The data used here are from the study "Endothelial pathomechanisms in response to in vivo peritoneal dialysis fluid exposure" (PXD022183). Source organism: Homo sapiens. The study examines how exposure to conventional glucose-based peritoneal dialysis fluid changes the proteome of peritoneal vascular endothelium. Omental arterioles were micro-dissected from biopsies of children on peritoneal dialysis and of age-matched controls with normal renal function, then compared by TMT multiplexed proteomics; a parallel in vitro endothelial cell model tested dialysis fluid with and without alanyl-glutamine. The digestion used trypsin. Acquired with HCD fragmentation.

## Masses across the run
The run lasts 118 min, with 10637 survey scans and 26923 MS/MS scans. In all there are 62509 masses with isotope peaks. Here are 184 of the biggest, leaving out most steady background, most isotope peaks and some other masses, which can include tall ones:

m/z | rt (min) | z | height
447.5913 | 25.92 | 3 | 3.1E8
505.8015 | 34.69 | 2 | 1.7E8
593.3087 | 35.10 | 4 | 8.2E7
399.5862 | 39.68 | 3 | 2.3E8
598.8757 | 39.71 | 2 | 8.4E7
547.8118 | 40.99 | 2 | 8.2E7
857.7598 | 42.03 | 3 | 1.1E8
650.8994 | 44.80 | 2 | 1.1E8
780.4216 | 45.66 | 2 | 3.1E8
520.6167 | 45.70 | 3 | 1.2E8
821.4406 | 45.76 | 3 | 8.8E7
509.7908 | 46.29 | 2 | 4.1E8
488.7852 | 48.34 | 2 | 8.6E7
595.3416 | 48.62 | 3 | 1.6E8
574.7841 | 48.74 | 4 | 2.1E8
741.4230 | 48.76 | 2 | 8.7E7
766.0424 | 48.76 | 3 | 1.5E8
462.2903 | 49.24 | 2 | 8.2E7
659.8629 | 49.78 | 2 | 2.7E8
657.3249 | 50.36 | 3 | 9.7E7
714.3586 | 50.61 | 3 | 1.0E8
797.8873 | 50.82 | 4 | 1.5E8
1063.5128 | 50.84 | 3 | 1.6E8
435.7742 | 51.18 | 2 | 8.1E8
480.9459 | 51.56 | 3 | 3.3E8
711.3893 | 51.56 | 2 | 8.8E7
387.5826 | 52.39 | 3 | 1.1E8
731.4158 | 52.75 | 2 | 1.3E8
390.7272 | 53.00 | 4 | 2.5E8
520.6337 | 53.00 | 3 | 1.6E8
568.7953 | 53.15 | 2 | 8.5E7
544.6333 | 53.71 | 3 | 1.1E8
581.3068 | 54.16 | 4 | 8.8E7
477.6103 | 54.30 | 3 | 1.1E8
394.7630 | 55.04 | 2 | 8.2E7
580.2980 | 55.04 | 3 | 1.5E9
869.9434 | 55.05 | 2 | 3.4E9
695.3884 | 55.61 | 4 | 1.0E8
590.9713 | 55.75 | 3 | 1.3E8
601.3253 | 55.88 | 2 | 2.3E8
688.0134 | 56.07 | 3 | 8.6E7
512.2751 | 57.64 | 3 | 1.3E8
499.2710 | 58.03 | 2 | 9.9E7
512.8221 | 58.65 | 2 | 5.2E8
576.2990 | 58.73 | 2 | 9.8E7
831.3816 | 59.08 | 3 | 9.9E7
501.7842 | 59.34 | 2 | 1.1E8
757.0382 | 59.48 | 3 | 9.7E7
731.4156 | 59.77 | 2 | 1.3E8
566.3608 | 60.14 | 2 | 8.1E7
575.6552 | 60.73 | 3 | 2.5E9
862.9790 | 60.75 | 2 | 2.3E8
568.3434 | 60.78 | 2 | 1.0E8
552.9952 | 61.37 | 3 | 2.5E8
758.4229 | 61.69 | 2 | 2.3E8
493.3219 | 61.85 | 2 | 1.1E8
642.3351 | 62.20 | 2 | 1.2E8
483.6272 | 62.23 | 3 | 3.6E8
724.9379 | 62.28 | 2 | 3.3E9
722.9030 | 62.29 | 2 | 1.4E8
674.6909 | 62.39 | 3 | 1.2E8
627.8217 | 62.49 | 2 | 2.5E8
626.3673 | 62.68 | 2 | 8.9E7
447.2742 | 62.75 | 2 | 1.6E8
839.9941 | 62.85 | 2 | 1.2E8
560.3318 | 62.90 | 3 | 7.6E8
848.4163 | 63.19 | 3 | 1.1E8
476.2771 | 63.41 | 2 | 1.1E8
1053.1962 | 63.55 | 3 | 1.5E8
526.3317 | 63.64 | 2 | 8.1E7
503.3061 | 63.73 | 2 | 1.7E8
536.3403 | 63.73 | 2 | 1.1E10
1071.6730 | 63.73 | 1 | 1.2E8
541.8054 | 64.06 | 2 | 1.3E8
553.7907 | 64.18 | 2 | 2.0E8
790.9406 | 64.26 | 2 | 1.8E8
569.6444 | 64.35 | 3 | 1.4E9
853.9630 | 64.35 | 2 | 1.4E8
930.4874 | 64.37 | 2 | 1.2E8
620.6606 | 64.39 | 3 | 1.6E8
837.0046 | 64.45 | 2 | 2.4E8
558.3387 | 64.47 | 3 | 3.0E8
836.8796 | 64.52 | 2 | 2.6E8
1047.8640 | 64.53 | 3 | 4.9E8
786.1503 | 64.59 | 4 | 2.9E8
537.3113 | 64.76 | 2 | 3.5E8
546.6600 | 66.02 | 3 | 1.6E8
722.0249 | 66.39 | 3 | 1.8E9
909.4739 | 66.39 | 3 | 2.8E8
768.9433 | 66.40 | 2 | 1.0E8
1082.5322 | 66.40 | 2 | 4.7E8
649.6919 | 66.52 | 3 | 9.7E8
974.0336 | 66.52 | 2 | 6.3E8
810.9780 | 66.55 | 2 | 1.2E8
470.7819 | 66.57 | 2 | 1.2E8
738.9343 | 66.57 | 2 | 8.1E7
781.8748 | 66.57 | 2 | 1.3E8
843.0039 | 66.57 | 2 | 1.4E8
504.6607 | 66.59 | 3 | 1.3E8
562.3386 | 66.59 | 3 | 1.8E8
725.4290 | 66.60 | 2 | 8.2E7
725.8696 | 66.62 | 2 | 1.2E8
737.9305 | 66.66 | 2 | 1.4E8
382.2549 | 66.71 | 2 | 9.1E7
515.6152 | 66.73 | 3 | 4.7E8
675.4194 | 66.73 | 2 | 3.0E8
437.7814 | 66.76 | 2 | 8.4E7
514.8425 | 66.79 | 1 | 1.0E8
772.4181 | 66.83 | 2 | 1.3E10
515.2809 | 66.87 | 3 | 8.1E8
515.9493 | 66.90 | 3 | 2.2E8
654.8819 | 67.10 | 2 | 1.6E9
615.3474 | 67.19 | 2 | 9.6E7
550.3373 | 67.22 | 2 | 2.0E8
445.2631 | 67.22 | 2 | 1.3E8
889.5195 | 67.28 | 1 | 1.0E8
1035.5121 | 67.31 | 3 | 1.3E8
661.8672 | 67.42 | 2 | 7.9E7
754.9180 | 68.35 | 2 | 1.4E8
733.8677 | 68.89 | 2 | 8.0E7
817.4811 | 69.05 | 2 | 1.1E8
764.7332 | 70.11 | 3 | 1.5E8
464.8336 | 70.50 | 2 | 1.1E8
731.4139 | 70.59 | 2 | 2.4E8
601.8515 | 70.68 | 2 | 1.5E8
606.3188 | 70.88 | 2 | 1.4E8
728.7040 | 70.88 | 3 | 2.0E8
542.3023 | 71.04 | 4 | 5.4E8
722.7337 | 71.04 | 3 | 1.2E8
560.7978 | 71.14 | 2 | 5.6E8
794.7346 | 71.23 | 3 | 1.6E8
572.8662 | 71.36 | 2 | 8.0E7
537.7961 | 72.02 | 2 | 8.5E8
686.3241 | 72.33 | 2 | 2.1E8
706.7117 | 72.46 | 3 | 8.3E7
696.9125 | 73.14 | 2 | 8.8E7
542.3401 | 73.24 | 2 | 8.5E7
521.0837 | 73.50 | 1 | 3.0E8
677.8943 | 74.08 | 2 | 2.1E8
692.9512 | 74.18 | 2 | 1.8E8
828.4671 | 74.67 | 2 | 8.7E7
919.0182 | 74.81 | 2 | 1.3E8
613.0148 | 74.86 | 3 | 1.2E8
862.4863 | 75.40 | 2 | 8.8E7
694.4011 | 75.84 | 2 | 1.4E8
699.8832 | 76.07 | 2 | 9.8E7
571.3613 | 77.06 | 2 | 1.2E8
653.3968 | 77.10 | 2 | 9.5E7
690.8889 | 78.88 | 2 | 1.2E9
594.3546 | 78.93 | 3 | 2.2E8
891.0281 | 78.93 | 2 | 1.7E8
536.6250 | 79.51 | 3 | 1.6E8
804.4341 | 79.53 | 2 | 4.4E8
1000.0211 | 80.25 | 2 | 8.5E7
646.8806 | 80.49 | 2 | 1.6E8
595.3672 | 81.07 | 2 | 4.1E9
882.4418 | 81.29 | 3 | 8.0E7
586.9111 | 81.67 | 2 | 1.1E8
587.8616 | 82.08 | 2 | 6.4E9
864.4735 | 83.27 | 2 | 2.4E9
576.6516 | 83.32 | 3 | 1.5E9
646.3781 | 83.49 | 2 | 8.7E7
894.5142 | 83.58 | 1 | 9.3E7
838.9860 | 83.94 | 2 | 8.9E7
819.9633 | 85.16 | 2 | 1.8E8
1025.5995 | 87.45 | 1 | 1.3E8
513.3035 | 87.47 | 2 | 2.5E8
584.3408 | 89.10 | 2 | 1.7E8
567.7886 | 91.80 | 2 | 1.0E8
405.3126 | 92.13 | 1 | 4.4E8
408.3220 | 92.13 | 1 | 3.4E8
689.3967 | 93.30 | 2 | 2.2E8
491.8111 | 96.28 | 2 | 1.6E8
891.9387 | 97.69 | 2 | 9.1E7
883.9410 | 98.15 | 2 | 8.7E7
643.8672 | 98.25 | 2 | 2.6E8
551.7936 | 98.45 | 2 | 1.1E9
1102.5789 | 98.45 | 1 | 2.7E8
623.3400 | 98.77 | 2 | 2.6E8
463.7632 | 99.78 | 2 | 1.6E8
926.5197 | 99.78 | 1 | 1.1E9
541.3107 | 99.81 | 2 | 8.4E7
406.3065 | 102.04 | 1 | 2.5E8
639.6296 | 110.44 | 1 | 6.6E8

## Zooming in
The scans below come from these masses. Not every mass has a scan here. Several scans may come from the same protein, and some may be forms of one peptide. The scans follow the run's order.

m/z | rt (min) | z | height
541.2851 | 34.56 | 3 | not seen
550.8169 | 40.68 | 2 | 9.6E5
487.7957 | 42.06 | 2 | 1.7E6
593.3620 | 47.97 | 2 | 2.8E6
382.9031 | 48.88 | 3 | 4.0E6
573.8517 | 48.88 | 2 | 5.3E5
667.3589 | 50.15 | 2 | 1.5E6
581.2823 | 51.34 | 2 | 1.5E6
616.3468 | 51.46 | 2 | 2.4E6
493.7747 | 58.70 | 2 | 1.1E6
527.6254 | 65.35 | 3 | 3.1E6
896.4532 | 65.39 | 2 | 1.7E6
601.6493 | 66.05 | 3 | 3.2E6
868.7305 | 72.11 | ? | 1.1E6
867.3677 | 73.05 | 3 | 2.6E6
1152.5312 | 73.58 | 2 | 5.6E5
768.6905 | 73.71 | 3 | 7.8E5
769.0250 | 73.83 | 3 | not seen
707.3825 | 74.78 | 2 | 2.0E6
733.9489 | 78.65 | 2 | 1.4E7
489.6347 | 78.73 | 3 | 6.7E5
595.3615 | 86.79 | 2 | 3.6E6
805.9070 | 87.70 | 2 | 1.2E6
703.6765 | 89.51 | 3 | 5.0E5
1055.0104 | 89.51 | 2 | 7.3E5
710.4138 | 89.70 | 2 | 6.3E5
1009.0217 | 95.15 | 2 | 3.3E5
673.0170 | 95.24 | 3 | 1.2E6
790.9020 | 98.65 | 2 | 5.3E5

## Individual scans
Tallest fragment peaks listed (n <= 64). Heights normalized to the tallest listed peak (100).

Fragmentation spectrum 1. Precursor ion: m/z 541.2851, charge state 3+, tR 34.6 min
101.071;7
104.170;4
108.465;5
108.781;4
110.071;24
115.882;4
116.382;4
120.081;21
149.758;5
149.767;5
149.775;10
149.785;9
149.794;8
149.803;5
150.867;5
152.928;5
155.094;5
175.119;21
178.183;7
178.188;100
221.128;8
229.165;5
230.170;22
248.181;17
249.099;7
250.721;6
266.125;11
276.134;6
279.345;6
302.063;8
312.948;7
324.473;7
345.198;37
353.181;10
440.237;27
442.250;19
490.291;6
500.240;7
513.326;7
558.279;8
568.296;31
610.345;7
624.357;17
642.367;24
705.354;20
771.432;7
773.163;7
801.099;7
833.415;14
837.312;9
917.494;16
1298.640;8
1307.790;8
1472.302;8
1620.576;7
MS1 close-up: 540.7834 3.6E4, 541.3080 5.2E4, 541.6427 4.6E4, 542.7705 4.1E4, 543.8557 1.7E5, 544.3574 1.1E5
Candidates:
- [TMT6plex]-DPVTFQHQHQR, 99%
Labelled peaks: imm Q = 101.07, imm H = 110.07, imm F = 120.08, y1 = 175.12, whole tag = 230.17, int. QH = 266.13, int. FQ = 276.13, b1 = 345.20, y5^2 = 353.18, y3 = 440.24, b2 = 442.25, a3 = 513.33, y4 = 568.30, b4-H2O = 624.36, b4 = 642.37, y5 = 705.35, b5-H2O = 771.43, y6 = 833.42, b6 = 917.49

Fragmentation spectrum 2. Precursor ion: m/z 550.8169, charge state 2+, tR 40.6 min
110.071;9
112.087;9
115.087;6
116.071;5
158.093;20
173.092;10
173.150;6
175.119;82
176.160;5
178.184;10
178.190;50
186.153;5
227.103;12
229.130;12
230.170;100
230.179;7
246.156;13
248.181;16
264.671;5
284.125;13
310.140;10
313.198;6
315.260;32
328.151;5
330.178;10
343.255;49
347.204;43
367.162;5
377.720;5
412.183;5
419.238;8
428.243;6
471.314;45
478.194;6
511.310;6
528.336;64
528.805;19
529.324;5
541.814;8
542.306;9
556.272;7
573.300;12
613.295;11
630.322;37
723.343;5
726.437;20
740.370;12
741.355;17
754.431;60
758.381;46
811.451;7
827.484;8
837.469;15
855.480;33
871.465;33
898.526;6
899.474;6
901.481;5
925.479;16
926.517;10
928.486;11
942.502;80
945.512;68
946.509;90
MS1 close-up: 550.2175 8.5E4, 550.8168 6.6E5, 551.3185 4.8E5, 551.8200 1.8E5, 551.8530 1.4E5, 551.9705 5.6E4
Candidates:
- [TMT6plex]-LQGPETAR, 99%
Labelled peaks: imm R-NH3 = 112.09, y1-NH3 = 158.09, int. TA = 173.09, y1 = 175.12, int. PE = 227.10, y2-NH3 = 229.13, whole tag = 230.17, y2 = 246.16, int. GPE = 284.13, int. PET-H2O = 310.14, a1 = 315.26, int. PET = 328.15, y3-NH3 = 330.18, b1 = 343.26, y3 = 347.20, int. QGPE = 412.18, b2 = 471.31, b3-NH3 = 511.31, b3 = 528.34, precursor-H2O^2 = 541.81, precursor-NH3^2 = 542.31, y5-NH3 = 556.27, y5 = 573.30, y6-NH3 = 613.30, y6 = 630.32, a5 = 726.44, y7-H2O = 740.37, y7-NH3 = 741.36, b5 = 754.43, y7 = 758.38, a6 = 827.48, b6-H2O = 837.47, b6 = 855.48, a7 = 898.53, b7 = 926.52

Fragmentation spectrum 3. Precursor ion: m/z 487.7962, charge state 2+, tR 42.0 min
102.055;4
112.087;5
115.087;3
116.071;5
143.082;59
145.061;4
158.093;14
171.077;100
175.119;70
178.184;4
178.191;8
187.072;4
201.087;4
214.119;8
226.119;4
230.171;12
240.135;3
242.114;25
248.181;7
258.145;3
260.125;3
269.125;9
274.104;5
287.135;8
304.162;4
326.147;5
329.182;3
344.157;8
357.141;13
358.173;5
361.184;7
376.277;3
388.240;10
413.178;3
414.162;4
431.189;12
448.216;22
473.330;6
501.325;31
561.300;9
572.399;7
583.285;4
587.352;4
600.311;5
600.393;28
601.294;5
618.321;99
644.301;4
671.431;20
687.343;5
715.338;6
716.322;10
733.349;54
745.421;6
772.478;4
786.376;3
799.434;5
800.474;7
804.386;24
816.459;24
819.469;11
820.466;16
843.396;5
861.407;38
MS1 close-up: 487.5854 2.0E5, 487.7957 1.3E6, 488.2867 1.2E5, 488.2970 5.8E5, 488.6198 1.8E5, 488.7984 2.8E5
Candidates:
- [TMT6plex]-GTLVAER, 95%
Labelled peaks: imm E = 102.06, imm R-NH3 = 112.09, y1-NH3 = 158.09, y1 = 175.12, whole tag = 230.17, y2-NH3 = 287.14, y2 = 304.16, y3-NH3 = 358.17, b2 = 388.24, a3 = 473.33, b3 = 501.33, a4 = 572.40, y5 = 587.35, b4 = 600.39, b5 = 671.43, a6 = 772.48, b6 = 800.47

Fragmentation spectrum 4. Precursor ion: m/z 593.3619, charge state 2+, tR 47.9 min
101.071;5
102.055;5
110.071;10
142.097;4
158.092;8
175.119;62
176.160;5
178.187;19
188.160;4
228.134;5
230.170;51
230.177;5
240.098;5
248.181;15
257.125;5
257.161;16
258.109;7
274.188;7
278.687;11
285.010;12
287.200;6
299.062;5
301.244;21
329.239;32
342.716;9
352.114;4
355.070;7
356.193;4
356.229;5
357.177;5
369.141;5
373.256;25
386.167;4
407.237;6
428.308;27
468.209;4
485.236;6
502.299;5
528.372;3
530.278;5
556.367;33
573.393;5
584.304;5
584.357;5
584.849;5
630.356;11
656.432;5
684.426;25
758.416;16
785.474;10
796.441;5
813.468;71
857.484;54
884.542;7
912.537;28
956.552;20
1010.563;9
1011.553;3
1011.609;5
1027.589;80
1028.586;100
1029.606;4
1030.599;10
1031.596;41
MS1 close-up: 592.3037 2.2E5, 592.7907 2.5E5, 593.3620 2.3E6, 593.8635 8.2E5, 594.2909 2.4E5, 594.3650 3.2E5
Candidates:
- [TMT6plex]-VVQQEVVR, 99%
Labelled peaks: imm Q = 101.07, imm E = 102.06, y1-NH3 = 158.09, y1 = 175.12, int. VQ = 228.13, whole tag = 230.17, int. QE-H2O = 240.10, int. QQ = 257.13, y2-NH3 = 257.16, int. QE = 258.11, y2 = 274.19, a1 = 301.24, b1 = 329.24, int. VQQ = 356.19, y3-NH3 = 356.23, int. QEV = 357.18, y3 = 373.26, int. QQE = 386.17, b2 = 428.31, int. VQQE = 485.24, y4 = 502.30, a3 = 528.37, b3 = 556.37, precursor-H2O^2 = 584.36, precursor-NH3^2 = 584.85, y5 = 630.36, a4 = 656.43, b4 = 684.43, y6 = 758.42, a5 = 785.47, b5-NH3 = 796.44, b5 = 813.47, y7 = 857.48, a6 = 884.54, b6 = 912.54, b7 = 1011.61

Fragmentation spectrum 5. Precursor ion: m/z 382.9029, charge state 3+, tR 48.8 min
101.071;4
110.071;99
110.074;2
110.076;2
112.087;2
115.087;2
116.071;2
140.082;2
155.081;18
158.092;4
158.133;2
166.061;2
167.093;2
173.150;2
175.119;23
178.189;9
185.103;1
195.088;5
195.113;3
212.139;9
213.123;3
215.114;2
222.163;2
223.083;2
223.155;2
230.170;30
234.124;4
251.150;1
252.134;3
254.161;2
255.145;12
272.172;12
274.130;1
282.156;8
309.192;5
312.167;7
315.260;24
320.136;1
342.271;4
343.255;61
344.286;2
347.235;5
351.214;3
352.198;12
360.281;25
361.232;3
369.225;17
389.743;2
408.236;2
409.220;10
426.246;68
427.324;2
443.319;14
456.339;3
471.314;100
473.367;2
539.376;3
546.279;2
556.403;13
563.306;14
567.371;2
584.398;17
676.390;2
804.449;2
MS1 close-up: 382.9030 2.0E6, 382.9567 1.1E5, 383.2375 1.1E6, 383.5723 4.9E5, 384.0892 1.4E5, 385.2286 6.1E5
Candidates:
- [TMT6plex]-IQLHGPPR, 99%
Labelled peaks: imm Q = 101.07, imm H = 110.07, imm R-NH3 = 112.09, int. GP = 155.08, y1-NH3 = 158.09, int. HG-CO = 167.09, y1 = 175.12, int. HG = 195.09, int. PP = 195.11, int. LH-CO = 223.16, whole tag = 230.17, int. LH = 251.15, int. GPP = 252.13, y2-H2O = 254.16, y2-NH3 = 255.15, y2 = 272.17, y5^2 = 282.16, a1 = 315.26, b1 = 343.26, y3-H2O = 351.21, y3-NH3 = 352.20, b4^2 = 361.23, y3 = 369.23, b5^2 = 389.74, y4-H2O = 408.24, y4-NH3 = 409.22, y4 = 426.25, a2 = 443.32, b2 = 471.31, y5-NH3 = 546.28, a3 = 556.40, y5 = 563.31, b3-NH3 = 567.37, b3 = 584.40, y6 = 676.39, y7 = 804.45

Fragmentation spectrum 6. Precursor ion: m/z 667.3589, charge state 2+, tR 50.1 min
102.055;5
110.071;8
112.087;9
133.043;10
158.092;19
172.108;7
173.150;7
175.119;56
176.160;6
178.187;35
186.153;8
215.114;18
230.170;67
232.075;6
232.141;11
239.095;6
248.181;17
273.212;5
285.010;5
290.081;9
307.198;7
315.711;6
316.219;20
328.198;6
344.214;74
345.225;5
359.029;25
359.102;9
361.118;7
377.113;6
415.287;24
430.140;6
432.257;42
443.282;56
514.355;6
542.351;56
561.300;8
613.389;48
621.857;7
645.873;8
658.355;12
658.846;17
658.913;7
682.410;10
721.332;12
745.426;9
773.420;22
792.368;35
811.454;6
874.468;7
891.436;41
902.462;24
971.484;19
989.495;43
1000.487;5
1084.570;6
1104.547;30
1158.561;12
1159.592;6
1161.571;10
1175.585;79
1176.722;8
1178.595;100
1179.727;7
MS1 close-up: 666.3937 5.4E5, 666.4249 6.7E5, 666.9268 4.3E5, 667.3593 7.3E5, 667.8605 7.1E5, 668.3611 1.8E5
Candidates:
- [TMT6plex]-NVVAC[Carbamidomethyl]ESIGR, 99%
Labelled peaks: imm E = 102.06, imm R-NH3 = 112.09, imm C(cam) = 133.04, y1-NH3 = 158.09, y1 = 175.12, y2-NH3 = 215.11, whole tag = 230.17, int. AC[Carbamidomethyl] = 232.08, y2 = 232.14, int. C[Carbamidomethyl]E = 290.08, a1 = 316.22, y3-NH3 = 328.20, b1 = 344.21, y3 = 345.23, int. C[Carbamidomethyl]ES-H2O = 359.10, int. AC[Carbamidomethyl]E = 361.12, int. C[Carbamidomethyl]ES = 377.11, a2 = 415.29, y4 = 432.26, b2 = 443.28, a3 = 514.36, b3 = 542.35, y5 = 561.30, b4 = 613.39, precursor-H2O^2 = 658.36, precursor-NH3^2 = 658.85, y6 = 721.33, a5 = 745.43, b5 = 773.42, y7 = 792.37, a6 = 874.47, y8 = 891.44, b6 = 902.46, b7-H2O = 971.48, b7 = 989.50, b8-H2O = 1084.57, b9 = 1159.59

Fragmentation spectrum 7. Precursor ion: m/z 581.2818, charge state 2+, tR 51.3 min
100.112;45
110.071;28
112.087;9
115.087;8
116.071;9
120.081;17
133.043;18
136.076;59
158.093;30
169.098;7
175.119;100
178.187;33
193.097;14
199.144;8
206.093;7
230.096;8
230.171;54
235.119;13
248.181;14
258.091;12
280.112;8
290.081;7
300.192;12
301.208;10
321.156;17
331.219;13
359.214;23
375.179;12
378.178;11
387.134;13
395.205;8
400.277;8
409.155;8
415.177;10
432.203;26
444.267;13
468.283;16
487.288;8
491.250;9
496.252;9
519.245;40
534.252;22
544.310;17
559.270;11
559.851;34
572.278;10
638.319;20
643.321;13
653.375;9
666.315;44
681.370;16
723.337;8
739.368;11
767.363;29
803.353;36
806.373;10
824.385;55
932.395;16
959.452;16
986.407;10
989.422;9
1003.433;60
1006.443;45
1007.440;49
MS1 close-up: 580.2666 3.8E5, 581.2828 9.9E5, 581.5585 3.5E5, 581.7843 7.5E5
Candidates:
- [TMT6plex]-EC[Carbamidomethyl]FTGYR, 99%
Labelled peaks: imm R-NH3 = 112.09, imm F = 120.08, imm C(cam) = 133.04, imm Y = 136.08, y1-NH3 = 158.09, y1 = 175.12, whole tag = 230.17, y2-NH3 = 321.16, a1 = 331.22, b1 = 359.21, y3-NH3 = 378.18, y3 = 395.21, int. C[Carbamidomethyl]FT = 409.16, a2 = 491.25, y4 = 496.25, b2 = 519.25, precursor-H2O^2 = 572.28, a3 = 638.32, y5 = 643.32, b3 = 666.32, a4 = 739.37, b4 = 767.36, y6 = 803.35, b5-H2O = 806.37, b5 = 824.39

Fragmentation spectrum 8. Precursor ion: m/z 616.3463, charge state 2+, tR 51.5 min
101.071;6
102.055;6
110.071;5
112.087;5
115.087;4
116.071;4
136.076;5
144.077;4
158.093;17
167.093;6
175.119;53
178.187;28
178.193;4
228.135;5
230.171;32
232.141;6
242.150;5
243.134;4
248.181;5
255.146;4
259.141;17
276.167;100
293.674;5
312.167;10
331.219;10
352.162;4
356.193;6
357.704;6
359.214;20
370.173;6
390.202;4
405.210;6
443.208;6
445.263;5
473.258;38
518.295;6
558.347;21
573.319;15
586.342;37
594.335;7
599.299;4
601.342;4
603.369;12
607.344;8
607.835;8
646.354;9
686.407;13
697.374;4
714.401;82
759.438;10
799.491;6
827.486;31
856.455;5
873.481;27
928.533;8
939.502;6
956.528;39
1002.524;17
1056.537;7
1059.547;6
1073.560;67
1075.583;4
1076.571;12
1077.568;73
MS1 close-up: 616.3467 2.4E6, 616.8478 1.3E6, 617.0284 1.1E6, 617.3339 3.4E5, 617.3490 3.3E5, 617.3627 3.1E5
Candidates:
- [TMT6plex]-Q[Deamidated]NLQLETR, 99%
Labelled peaks: imm Q = 101.07, imm E = 102.06, imm R-NH3 = 112.09, y1-NH3 = 158.09, y1 = 175.12, int. NL = 228.14, whole tag = 230.17, int. LQ = 242.15, int. LE = 243.13, y2-NH3 = 259.14, y2 = 276.17, a1 = 331.22, int. NLQ = 356.19, b1 = 359.21, y3 = 405.21, a2 = 445.26, b2 = 473.26, y4 = 518.30, a3 = 558.35, b3 = 586.34, precursor-H2O^2 = 607.34, precursor-NH3^2 = 607.84, y5 = 646.35, a4 = 686.41, b4-NH3 = 697.37, b4 = 714.40, y6 = 759.44, a5 = 799.49, b5 = 827.49, y7-NH3 = 856.46, y7 = 873.48, a6 = 928.53, b6-NH3 = 939.50, b6 = 956.53

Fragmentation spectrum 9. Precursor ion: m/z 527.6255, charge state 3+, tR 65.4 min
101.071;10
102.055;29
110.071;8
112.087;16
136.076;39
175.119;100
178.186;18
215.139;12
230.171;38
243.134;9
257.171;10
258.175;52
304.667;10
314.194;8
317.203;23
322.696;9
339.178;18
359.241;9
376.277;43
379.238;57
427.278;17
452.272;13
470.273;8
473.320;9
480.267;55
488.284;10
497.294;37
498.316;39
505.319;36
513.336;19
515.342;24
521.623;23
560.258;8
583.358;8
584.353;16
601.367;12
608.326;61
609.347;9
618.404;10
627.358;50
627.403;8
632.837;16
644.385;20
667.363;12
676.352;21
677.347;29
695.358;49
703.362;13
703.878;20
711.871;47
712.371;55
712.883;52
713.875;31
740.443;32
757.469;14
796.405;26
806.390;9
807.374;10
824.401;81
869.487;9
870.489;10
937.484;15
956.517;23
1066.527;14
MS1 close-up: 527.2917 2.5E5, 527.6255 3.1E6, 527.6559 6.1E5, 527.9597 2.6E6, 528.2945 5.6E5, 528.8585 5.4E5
Candidates:
- [TMT6plex]-SYQSELEALRR, 99%
Labelled peaks: imm Q = 101.07, imm E = 102.06, imm R-NH3 = 112.09, imm Y = 136.08, y1 = 175.12, int. EL-CO = 215.14, whole tag = 230.17, int. EL = 243.13, y4^2 = 258.18, y2-NH3 = 314.19, b1 = 317.20, y5^2 = 322.70, y6^2 = 379.24, y3-NH3 = 427.28, a2 = 452.27, int. EALR = 470.27, b2 = 480.27, y4-NH3 = 498.32, y4 = 515.34, precursor-H2O^3 = 521.62, b3 = 608.33, y5-NH3 = 627.36, y10^2 = 632.84, y5 = 644.39, a4 = 667.36, b4-H2O = 677.35, b4 = 695.36, b10^2 = 703.88, y6-NH3 = 740.44, y6 = 757.47, a5 = 796.41, b5-H2O = 806.39, b5-NH3 = 807.37, b5 = 824.40, y7-NH3 = 869.49, b6 = 937.48, y8-NH3 = 956.52, b7 = 1066.53

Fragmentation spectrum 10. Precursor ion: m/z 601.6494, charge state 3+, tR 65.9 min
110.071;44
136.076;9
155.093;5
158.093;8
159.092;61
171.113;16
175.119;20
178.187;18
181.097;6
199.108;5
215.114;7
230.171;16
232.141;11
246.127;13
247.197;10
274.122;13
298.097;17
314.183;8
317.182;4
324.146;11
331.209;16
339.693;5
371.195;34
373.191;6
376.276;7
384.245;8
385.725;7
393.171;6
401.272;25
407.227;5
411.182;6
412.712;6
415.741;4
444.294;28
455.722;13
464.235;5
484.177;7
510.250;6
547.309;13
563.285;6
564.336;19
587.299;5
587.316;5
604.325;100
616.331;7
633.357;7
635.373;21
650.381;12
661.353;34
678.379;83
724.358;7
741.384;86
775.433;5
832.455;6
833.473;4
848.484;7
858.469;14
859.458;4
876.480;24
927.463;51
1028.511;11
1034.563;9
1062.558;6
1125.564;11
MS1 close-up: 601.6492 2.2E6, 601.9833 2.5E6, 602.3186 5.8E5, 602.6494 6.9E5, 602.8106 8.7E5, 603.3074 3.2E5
Candidates: not identified

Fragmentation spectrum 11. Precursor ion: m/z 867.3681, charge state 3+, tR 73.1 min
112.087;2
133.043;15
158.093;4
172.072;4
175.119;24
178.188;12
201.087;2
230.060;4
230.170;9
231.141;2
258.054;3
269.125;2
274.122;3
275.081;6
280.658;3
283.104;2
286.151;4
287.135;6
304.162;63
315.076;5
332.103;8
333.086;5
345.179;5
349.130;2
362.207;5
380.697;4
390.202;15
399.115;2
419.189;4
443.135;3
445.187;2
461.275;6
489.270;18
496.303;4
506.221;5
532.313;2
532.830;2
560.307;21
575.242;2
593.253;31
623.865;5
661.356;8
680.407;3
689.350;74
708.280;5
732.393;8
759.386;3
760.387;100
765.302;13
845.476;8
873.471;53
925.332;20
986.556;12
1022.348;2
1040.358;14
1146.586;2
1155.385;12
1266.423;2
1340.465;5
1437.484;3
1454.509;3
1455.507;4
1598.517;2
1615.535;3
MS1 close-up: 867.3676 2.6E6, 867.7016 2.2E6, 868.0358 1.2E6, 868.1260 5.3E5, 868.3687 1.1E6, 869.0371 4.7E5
Candidates:
- [TMT6plex]-C[Carbamidomethyl]VAEALLC[Carbamidomethyl]NGQDDC[Carbamidomethyl]GDSSDER, 99%
Labelled peaks: imm R-NH3 = 112.09, imm C(cam) = 133.04, y1-NH3 = 158.09, int. NG = 172.07, y1 = 175.12, int. AE = 201.09, whole tag = 230.17, int. LC[Carbamidomethyl] = 274.12, int. C[Carbamidomethyl]N = 275.08, y2-H2O = 286.15, y2-NH3 = 287.14, y2 = 304.16, int. C[Carbamidomethyl]NG = 332.10, int. DC[Carbamidomethyl]G = 333.09, a1 = 362.21, b1 = 390.20, y3 = 419.19, int. LC[Carbamidomethyl]NG = 445.19, a2 = 461.28, b2 = 489.27, y4 = 506.22, a3 = 532.31, b3 = 560.31, y5-H2O = 575.24, y5 = 593.25, a4 = 661.36, b4 = 689.35, y6 = 708.28, a5 = 732.39, b5 = 760.39, y7 = 765.30, a6 = 845.48, b6 = 873.47, y8 = 925.33, b7 = 986.56, y9-H2O = 1022.35, y9 = 1040.36, b8 = 1146.59, y10 = 1155.39, y11-NH3 = 1266.42, y12 = 1340.47, y13-NH3 = 1437.48, y13 = 1454.51, y13+i = 1455.51

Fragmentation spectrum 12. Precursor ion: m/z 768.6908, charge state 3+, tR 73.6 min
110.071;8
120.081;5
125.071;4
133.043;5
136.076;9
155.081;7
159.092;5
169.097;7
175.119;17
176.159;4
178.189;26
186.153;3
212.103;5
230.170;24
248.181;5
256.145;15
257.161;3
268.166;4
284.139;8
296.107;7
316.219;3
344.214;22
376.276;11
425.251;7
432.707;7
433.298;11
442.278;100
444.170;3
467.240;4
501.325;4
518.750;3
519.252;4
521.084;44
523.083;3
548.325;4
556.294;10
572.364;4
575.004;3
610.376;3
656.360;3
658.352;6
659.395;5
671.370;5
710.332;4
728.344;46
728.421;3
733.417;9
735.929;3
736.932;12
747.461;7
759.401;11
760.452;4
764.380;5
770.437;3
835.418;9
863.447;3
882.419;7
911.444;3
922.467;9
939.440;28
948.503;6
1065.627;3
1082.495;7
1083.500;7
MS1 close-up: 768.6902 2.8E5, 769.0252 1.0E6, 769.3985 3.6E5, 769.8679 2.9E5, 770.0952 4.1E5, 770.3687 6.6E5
Candidates:
- [TMT6plex]-NPDGDPGGPWC[Carbamidomethyl]YTTDPAVR, 99%
Labelled peaks: imm C(cam) = 133.04, imm Y = 136.08, int. PG = 155.08, imm W = 159.09, int. PA = 169.10, y1 = 175.12, int. PGG = 212.10, whole tag = 230.17, int. PW-CO = 256.15, y2-NH3 = 257.16, int. PAV = 268.17, int. PW = 284.14, a1 = 316.22, b1 = 344.21, y4-NH3 = 425.25, y4 = 442.28, int. PWC[Carbamidomethyl] = 444.17, b3 = 556.29, y6 = 658.35, b5-H2O = 710.33, b5 = 728.34, y7 = 759.40, b7 = 882.42, a8 = 911.44, y8 = 922.47, b8 = 939.44, y9 = 1082.50, y9+i = 1083.50

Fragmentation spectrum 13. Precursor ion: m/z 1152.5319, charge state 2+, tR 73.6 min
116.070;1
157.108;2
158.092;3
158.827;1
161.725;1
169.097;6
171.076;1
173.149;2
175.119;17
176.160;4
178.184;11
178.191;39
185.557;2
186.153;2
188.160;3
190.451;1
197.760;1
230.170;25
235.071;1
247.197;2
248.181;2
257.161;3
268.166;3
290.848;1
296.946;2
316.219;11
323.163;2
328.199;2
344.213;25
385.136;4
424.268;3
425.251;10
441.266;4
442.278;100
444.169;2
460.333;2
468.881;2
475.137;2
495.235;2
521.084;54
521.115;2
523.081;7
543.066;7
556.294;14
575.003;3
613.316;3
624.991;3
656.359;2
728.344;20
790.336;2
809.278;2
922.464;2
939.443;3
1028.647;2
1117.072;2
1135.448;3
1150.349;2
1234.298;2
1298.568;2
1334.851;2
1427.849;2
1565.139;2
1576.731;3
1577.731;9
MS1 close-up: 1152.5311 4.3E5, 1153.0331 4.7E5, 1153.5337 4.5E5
Same neutral mass as scan 12, in a different charge state and at about the same time. Shared peaks include scan 12's b1, b3, b5, b8, y1, y4 and y8.
Candidates:
- [TMT6plex]-NPDGDPGGPWC[Carbamidomethyl]YTTDPAVR, 99%
Labelled peaks: y1-H2O = 157.11, y1-NH3 = 158.09, int. PA = 169.10, y1 = 175.12, whole tag = 230.17, y2-NH3 = 257.16, int. PAV = 268.17, a1 = 316.22, y3-NH3 = 328.20, b1 = 344.21, int. PDGD = 385.14, y4-H2O = 424.27, y4-NH3 = 425.25, b2 = 441.27, y4 = 442.28, int. PWC[Carbamidomethyl] = 444.17, int. PGGPW = 495.24, b3 = 556.29, b4 = 613.32, b5 = 728.34, y8 = 922.46, b8 = 939.44, y14 = 1576.73

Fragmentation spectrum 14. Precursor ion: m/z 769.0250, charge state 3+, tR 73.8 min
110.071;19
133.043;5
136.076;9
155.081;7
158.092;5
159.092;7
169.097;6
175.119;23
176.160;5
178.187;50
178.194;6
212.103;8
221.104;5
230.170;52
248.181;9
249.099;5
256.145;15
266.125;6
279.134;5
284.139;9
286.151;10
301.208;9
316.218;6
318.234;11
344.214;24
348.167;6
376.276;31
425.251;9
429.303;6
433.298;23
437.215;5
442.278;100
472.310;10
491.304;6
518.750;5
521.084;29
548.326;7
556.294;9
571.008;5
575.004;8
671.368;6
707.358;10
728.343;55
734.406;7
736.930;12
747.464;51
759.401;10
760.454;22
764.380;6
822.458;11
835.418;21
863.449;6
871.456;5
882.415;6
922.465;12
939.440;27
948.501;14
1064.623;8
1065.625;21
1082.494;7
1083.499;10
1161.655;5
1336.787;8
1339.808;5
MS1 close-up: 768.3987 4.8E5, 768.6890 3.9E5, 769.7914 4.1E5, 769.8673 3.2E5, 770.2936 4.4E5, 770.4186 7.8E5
Candidates:
- [TMT6plex]-NPDGDPGGPWC[Carbamidomethyl]YTTDPAVR as its M+1 isotope, 99%
Labelled peaks: imm C(cam) = 133.04, imm Y = 136.08, y1-NH3 = 158.09, imm W = 159.09, y1 = 175.12, int. PGG = 212.10, whole tag = 230.17, a1 = 316.22, b1 = 344.21, y4-NH3 = 425.25, y4 = 442.28, b3 = 556.29, b5 = 728.34, y7 = 759.40, b7 = 882.42, y8 = 922.47, b8 = 939.44, y9 = 1082.49, y9+i = 1083.50

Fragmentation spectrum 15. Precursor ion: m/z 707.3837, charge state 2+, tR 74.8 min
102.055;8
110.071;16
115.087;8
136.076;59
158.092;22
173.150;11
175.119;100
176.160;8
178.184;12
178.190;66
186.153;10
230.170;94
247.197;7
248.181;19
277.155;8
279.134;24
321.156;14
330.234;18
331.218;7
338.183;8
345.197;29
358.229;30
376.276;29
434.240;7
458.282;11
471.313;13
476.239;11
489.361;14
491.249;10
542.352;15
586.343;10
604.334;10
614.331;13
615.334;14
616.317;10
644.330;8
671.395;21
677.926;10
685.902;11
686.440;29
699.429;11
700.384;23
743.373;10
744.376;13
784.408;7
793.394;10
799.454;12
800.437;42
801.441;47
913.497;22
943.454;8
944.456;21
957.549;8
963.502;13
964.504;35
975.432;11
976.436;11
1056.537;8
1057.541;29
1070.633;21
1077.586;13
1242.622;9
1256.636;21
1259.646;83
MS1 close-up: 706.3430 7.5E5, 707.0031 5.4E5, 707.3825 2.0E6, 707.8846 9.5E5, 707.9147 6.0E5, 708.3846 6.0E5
Candidates:
- [TMT6plex]-QLAEEYLYR, 99%
Labelled peaks: imm E = 102.06, imm Y = 136.08, y1-NH3 = 158.09, y1 = 175.12, whole tag = 230.17, y2-NH3 = 321.16, a1 = 330.23, y2 = 338.18, b1 = 358.23, y3-NH3 = 434.24, b2 = 471.31, b3 = 542.35, y4 = 614.33, b4 = 671.40, y5 = 743.37, b5 = 800.44, y7 = 943.45, b6 = 963.50, y8 = 1056.54
Probable second peptide in the scan: [TMT6plex]-DLQNVNITLR (2+, m/z 707.91): b2 = 458.28, b3 = 586.34, b4 = 700.38, b5 = 799.45, b6 = 913.50, y8 = 957.55, y9 = 1070.63

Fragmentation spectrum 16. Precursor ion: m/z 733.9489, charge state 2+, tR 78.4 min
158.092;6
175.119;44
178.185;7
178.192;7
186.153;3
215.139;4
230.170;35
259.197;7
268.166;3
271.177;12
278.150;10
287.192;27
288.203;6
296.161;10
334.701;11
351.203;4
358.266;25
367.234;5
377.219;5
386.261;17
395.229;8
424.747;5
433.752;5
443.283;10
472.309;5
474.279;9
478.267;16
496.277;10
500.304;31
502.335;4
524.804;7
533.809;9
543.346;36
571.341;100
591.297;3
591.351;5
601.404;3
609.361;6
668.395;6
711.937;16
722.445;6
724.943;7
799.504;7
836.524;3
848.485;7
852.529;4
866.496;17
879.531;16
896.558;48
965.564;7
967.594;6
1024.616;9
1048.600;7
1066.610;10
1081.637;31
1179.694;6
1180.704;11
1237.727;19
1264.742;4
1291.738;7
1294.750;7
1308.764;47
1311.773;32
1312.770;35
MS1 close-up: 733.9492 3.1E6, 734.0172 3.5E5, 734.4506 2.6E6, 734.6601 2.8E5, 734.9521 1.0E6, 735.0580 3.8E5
Candidates:
- [TMT6plex]-GVGGAPPTVTLLR, 99%
Labelled peaks: y1-NH3 = 158.09, y1 = 175.12, int. TL = 215.14, whole tag = 230.17, a1 = 259.20, y2-NH3 = 271.18, int. PPT-H2O = 278.15, b1 = 287.19, y2 = 288.20, int. PPT = 296.16, a2 = 358.27, b2 = 386.26, int. PPTV = 395.23, b3 = 443.28, a4 = 472.31, int. PPTVT = 496.28, b4 = 500.30, y4 = 502.34, a5 = 543.35, b5 = 571.34, y5 = 601.40, int. PPTVTL = 609.36, b6 = 668.40, precursor-H2O^2 = 724.94, y7 = 799.50, b8-H2O = 848.49, b8 = 866.50, y8-NH3 = 879.53, y8 = 896.56, b9 = 965.56, y9 = 967.59, y10 = 1024.62, b10-H2O = 1048.60, b10 = 1066.61, y11 = 1081.64, b11 = 1179.69, y12 = 1180.70

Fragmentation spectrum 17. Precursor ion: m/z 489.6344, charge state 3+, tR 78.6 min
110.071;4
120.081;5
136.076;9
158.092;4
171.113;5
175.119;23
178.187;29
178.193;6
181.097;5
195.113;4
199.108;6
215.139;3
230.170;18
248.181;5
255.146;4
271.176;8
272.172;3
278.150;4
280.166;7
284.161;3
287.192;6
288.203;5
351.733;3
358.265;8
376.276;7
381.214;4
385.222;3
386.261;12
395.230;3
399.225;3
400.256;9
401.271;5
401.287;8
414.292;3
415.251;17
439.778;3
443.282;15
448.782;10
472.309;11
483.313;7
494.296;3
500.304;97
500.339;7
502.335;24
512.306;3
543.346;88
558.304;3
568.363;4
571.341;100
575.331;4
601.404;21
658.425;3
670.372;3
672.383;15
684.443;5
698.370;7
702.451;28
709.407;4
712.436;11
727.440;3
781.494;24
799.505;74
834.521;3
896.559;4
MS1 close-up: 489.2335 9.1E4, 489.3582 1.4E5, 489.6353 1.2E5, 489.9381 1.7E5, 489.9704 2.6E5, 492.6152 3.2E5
Same neutral mass as scan 16, in a different charge state and at about the same time. The peaks in common include that scan's b4, b5, y1, y2, y4, y5, y7 and y8.
Candidates:
- [TMT6plex]-GVGGAPPTVTLLR, 99%
Labelled peaks: y1-NH3 = 158.09, int. PT-CO = 171.11, y1 = 175.12, int. PT-H2O = 181.10, int. PP = 195.11, int. PT = 199.11, int. TL = 215.14, whole tag = 230.17, y2-NH3 = 271.18, b1 = 287.19, y2 = 288.20, y6^2 = 351.73, a2 = 358.27, b2 = 386.26, int. PPTV = 395.23, int. PTVT = 399.23, y7^2 = 400.26, y3 = 401.29, y8-H2O^2 = 439.78, b3 = 443.28, y8^2 = 448.78, a4 = 472.31, b4 = 500.30, y4 = 502.34, int. PTVTL = 512.31, a5 = 543.35, b5 = 571.34, y5 = 601.40, y6-H2O = 684.44, y6 = 702.45, y7-H2O = 781.49, y7 = 799.51, y8 = 896.56

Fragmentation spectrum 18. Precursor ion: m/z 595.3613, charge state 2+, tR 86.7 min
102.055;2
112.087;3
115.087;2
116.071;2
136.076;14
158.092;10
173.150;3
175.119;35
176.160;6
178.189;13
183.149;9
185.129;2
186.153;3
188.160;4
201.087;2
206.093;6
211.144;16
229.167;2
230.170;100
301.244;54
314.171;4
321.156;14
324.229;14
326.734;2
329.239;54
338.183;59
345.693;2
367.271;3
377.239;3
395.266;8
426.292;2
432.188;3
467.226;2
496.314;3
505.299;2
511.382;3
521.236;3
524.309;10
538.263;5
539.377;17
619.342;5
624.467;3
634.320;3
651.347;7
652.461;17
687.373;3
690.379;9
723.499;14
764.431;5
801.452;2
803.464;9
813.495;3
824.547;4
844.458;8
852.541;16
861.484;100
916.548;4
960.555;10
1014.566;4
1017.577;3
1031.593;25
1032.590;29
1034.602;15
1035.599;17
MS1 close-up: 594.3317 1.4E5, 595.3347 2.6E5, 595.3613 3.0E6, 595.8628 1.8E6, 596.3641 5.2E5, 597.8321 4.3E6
Candidates:
- [TMT6plex]-VPLLAEYR, 99%
Labelled peaks: imm E = 102.06, imm R-NH3 = 112.09, imm Y = 136.08, y1-NH3 = 158.09, y1 = 175.12, int. PL-CO = 183.15, int. LA = 185.13, int. AE = 201.09, int. PL = 211.14, whole tag = 230.17, a1 = 301.24, int. LAE = 314.17, y2-NH3 = 321.16, int. PLL = 324.23, b1 = 329.24, y2 = 338.18, int. PLLA = 395.27, b2 = 426.29, y3 = 467.23, a3 = 511.38, y4-NH3 = 521.24, int. PLLAE = 524.31, y4 = 538.26, b3 = 539.38, a4 = 624.47, y5-NH3 = 634.32, y5 = 651.35, b4 = 652.46, int. PLLAEY = 687.37, b5 = 723.50, y6 = 764.43, a6 = 824.55, y7-NH3 = 844.46, b6 = 852.54, y7 = 861.48
Probable second peptide in the scan: [TMT6plex]-FQNALLVR (2+, m/z 595.37): b2 = 505.30, b3 = 619.34, b4 = 690.38, b5 = 803.46, y7 = 813.50, b6 = 916.55

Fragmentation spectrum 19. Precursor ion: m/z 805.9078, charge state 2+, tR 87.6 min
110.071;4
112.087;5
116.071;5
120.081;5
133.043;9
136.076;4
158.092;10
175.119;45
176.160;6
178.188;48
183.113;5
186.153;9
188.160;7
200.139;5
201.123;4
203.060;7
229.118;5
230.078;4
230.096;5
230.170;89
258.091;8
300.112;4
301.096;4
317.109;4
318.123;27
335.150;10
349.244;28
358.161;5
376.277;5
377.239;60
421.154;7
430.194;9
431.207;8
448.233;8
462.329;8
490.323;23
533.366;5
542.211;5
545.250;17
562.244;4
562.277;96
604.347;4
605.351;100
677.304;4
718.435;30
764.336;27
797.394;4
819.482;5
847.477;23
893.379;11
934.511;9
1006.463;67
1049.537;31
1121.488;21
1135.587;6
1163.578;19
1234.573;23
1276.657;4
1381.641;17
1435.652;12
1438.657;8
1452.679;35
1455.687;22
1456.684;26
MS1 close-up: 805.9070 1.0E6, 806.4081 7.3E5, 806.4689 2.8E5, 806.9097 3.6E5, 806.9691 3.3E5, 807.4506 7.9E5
Candidates:
- [TMT6plex]-FIDLESDNLC[Carbamidomethyl]R, 99%
Labelled peaks: imm R-NH3 = 112.09, imm F = 120.08, imm C(cam) = 133.04, y1-NH3 = 158.09, y1 = 175.12, int. ID-CO = 201.12, int. ID = 229.12, int. DN = 230.08, whole tag = 230.17, int. SDN = 317.11, y2-NH3 = 318.12, y2 = 335.15, a1 = 349.24, int. DLE = 358.16, b1 = 377.24, int. SDNL = 430.19, y3-NH3 = 431.21, y3 = 448.23, a2 = 462.33, b2 = 490.32, y4-NH3 = 545.25, y4 = 562.28, b3 = 605.35, y5 = 677.30, b4 = 718.44, y6 = 764.34, precursor-NH3^2 = 797.39, a5 = 819.48, b5 = 847.48, y7 = 893.38, b6 = 934.51, y8 = 1006.46, b7 = 1049.54, y9 = 1121.49, a8 = 1135.59, b8 = 1163.58, y10 = 1234.57, b9 = 1276.66

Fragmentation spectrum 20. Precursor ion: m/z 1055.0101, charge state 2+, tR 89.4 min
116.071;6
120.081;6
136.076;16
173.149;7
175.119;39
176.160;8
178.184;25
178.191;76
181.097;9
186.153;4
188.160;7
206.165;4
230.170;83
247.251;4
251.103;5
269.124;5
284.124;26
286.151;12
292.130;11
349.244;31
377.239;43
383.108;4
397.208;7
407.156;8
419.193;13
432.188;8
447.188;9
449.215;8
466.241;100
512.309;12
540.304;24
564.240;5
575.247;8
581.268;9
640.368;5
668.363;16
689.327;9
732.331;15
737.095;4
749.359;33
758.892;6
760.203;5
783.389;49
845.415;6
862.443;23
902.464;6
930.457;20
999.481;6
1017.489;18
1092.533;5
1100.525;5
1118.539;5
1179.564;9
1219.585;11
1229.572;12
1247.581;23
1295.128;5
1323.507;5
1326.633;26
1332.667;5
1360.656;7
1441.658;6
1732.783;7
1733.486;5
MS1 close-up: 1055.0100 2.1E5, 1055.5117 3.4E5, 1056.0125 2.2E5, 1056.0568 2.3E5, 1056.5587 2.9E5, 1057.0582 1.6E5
Candidates:
- [TMT6plex]-FYQDFSTEIPADYQR, 99%
Labelled peaks: imm F = 120.08, imm Y = 136.08, y1 = 175.12, whole tag = 230.17, int. PAD = 284.12, y2-NH3 = 286.15, int. YQ = 292.13, a1 = 349.24, b1 = 377.24, int. IPAD = 397.21, int. YQD = 407.16, int. PADY = 447.19, y3-NH3 = 449.22, y3 = 466.24, a2 = 512.31, b2 = 540.30, y4-NH3 = 564.24, int. PADYQ = 575.25, y4 = 581.27, a3 = 640.37, b3 = 668.36, y6-NH3 = 732.33, y6 = 749.36, b4 = 783.39, y7-NH3 = 845.42, y7 = 862.44, a5 = 902.46, b5 = 930.46, b6-H2O = 999.48, b6 = 1017.49, y9 = 1092.53, b7-H2O = 1100.53, b7 = 1118.54, y10 = 1179.56, a8 = 1219.59, b8-H2O = 1229.57, b8 = 1247.58, y11 = 1326.63, a9 = 1332.67, b9 = 1360.66, y12 = 1441.66, y14 = 1732.78

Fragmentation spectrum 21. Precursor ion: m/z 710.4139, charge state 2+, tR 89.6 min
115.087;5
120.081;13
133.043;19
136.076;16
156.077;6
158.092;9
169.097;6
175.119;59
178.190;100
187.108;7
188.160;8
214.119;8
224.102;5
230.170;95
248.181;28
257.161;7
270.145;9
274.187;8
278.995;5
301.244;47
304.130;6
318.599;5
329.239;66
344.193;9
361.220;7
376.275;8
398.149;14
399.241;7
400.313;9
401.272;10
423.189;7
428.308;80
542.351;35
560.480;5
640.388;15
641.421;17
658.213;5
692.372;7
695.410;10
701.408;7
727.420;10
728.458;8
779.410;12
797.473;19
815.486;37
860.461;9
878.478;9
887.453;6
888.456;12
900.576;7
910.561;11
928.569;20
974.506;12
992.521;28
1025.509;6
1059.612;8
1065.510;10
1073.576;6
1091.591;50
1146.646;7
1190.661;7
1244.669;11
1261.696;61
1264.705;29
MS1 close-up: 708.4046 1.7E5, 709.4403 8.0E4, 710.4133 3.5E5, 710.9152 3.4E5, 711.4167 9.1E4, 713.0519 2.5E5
Candidates:
- [TMT6plex]-VVNVSSIMSVR, 99%
Labelled peaks: y1-NH3 = 158.09, int. VS-H2O = 169.10, y1 = 175.12, int. VS = 187.11, int. VN = 214.12, whole tag = 230.17, y2-NH3 = 257.16, y2 = 274.19, a1 = 301.24, b1 = 329.24, y3-NH3 = 344.19, y3 = 361.22, a2 = 400.31, b2 = 428.31, b3 = 542.35, b4 = 641.42, y6 = 692.37, precursor-H2O^2 = 701.41, b5 = 728.46, y7 = 779.41, b6-H2O = 797.47, b6 = 815.49, y8-H2O = 860.46, y8 = 878.48, a7 = 900.58, b7-H2O = 910.56, b7 = 928.57, y9-H2O = 974.51, y9 = 992.52, b8 = 1059.61, y10-H2O = 1073.58, y10 = 1091.59, b9 = 1146.65

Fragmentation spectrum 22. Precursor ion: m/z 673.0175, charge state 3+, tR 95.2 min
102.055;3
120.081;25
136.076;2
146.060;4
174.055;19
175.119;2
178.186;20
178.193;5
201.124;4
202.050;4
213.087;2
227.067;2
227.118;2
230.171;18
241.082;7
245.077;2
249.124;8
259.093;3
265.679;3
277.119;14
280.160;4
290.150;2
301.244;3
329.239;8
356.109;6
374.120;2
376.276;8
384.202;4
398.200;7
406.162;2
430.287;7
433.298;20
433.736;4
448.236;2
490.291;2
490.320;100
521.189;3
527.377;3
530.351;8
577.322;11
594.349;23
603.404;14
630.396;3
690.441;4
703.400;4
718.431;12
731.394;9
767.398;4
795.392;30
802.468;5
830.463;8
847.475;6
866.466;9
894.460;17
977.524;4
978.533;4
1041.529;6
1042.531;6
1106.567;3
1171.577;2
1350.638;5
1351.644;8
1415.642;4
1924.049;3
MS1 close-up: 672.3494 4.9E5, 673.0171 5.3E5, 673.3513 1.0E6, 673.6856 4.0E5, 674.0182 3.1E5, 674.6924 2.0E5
Candidates:
- [TMT6plex]-VTM[Oxidation]W[Dioxidation]VFEEDIGGK[TMT6plex], 90%
Labelled peaks: imm E = 102.06, imm F = 120.08, int. ED-H2O = 227.07, whole tag = 230.17, int. EE-H2O = 241.08, int. ED = 245.08, int. FE-CO = 249.12, int. EE = 259.09, int. FE = 277.12, a1 = 301.24, b1 = 329.24, int. EED-H2O = 356.11, int. EED = 374.12, y1 = 376.28, int. FEE = 406.16, b2 = 430.29, y2 = 433.30, y3 = 490.32, int. FEED = 521.19, b3 = 577.32, y4 = 603.40, y5 = 718.43, b4-CH4SO = 731.39, a4 = 767.40, b4 = 795.39, b5-CH4SO = 830.46, y6 = 847.48, a5 = 866.47, b5 = 894.46, b6-CH4SO = 977.52, b6-CH4SO+i = 978.53, b6 = 1041.53, b6+i = 1042.53, y8-NH3 = 1106.57, b9-CH4SO = 1350.64, b9-CH4SO+i = 1351.64

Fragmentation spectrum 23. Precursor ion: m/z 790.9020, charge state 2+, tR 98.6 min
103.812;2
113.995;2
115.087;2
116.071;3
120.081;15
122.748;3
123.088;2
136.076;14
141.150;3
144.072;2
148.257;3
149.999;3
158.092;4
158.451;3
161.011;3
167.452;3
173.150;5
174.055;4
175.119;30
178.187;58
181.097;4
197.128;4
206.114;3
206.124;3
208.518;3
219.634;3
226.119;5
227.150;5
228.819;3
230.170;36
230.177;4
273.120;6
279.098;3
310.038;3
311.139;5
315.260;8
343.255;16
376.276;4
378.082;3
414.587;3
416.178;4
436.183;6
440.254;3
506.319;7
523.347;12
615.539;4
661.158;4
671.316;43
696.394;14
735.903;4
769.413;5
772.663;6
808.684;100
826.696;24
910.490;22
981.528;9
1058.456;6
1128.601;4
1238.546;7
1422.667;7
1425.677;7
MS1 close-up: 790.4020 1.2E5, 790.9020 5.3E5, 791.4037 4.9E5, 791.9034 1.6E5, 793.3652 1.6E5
Candidates:
- [TMT6plex]-LYW[Trp->Kynurenin]VDAFYDR, 90%
Labelled peaks: imm F = 120.08, imm Y = 136.08, y1-NH3 = 158.09, y1 = 175.12, whole tag = 230.17, y2-NH3 = 273.12, a1 = 315.26, b1 = 343.26, y3-NH3 = 436.18, b2 = 506.32, y5 = 671.32, b3 = 696.39, b5 = 910.49, b6 = 981.53, y8-NH3 = 1058.46, b7 = 1128.60, y9 = 1238.55

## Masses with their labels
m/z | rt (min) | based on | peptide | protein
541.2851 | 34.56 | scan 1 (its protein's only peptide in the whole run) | [TMT6plex]-DPVTFQHQHQR | LSG1 (rests on one peptide)
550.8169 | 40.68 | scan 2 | [TMT6plex]-LQGPETAR | GPD1
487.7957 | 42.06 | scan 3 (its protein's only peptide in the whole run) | [TMT6plex]-GTLVAER | CORO1B (rests on one peptide)
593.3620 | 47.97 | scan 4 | [TMT6plex]-VVQQEVVR | PPL
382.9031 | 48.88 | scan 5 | [TMT6plex]-IQLHGPPR | BSG
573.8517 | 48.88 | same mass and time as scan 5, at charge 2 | [TMT6plex]-IQLHGPPR | BSG
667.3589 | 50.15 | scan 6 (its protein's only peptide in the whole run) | [TMT6plex]-NVVAC[Carbamidomethyl]ESIGR | MRPL18 (rests on one peptide)
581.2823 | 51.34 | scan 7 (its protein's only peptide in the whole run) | [TMT6plex]-EC[Carbamidomethyl]FTGYR | TMLHE (rests on one peptide)
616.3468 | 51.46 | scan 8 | [TMT6plex]-Q[Deamidated]NLQLETR | PPL
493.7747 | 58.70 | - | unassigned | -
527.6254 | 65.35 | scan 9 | [TMT6plex]-SYQSELEALRR | PPL
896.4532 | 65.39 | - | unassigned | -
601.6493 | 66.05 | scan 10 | unassigned | -
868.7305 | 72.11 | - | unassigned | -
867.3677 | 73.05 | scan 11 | [TMT6plex]-C[Carbamidomethyl]VAEALLC[Carbamidomethyl]NGQDDC[Carbamidomethyl]GDSSDER | LRP1
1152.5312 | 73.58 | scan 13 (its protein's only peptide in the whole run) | [TMT6plex]-NPDGDPGGPWC[Carbamidomethyl]YTTDPAVR | MST1 (rests on one peptide)
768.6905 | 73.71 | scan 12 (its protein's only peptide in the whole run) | [TMT6plex]-NPDGDPGGPWC[Carbamidomethyl]YTTDPAVR | MST1 (rests on one peptide)
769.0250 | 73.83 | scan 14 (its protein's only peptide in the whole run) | [TMT6plex]-NPDGDPGGPWC[Carbamidomethyl]YTTDPAVR as its M+1 isotope | MST1 (rests on one peptide)
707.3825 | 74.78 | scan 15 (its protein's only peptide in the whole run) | [TMT6plex]-QLAEEYLYR | MMP9 (rests on one peptide)
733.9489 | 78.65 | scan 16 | [TMT6plex]-GVGGAPPTVTLLR | LRP1
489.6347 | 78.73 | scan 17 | [TMT6plex]-GVGGAPPTVTLLR | LRP1
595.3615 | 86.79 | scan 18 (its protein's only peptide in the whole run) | [TMT6plex]-VPLLAEYR | CCDC22 (rests on one peptide)
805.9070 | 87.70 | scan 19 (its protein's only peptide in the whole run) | [TMT6plex]-FIDLESDNLC[Carbamidomethyl]R | PCOLCE2 (rests on one peptide)
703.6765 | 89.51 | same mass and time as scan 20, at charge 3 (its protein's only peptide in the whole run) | [TMT6plex]-FYQDFSTEIPADYQR | SCAMP2 (rests on one peptide)
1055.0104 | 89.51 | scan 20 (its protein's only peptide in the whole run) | [TMT6plex]-FYQDFSTEIPADYQR | SCAMP2 (rests on one peptide)
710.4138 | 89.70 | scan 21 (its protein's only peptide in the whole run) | [TMT6plex]-VVNVSSIMSVR | CBR1 (rests on one peptide)
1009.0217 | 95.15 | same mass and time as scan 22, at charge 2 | [TMT6plex]-VTM[Oxidation]W[Dioxidation]VFEEDIGGK[TMT6plex] | GPD1
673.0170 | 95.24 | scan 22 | [TMT6plex]-VTM[Oxidation]W[Dioxidation]VFEEDIGGK[TMT6plex] | GPD1
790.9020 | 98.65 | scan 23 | [TMT6plex]-LYW[Trp->Kynurenin]VDAFYDR | LRP1

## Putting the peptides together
- Scans 2 and 22: 2 peptides of Glycerol-3-phosphate dehydrogenase [NAD(+)], cytoplasmic (GPD1, P21695). These scans cover residues 36-48 and 297-304 of its 349 residues.
- Scans 4, 8 and 9: 3 peptides of Periplakin (PPL, O60437). These scans cover residues 1211-1221, 1350-1357 and 1573-1580 of its 1756 residues.
- Scans 11, 16, 17 and 23: 3 peptides of Prolow-density lipoprotein receptor-related protein 1 (LRP1, Q07954). These scans cover residues 713-722, 771-783 and 2917-2937 of its 4544 residues.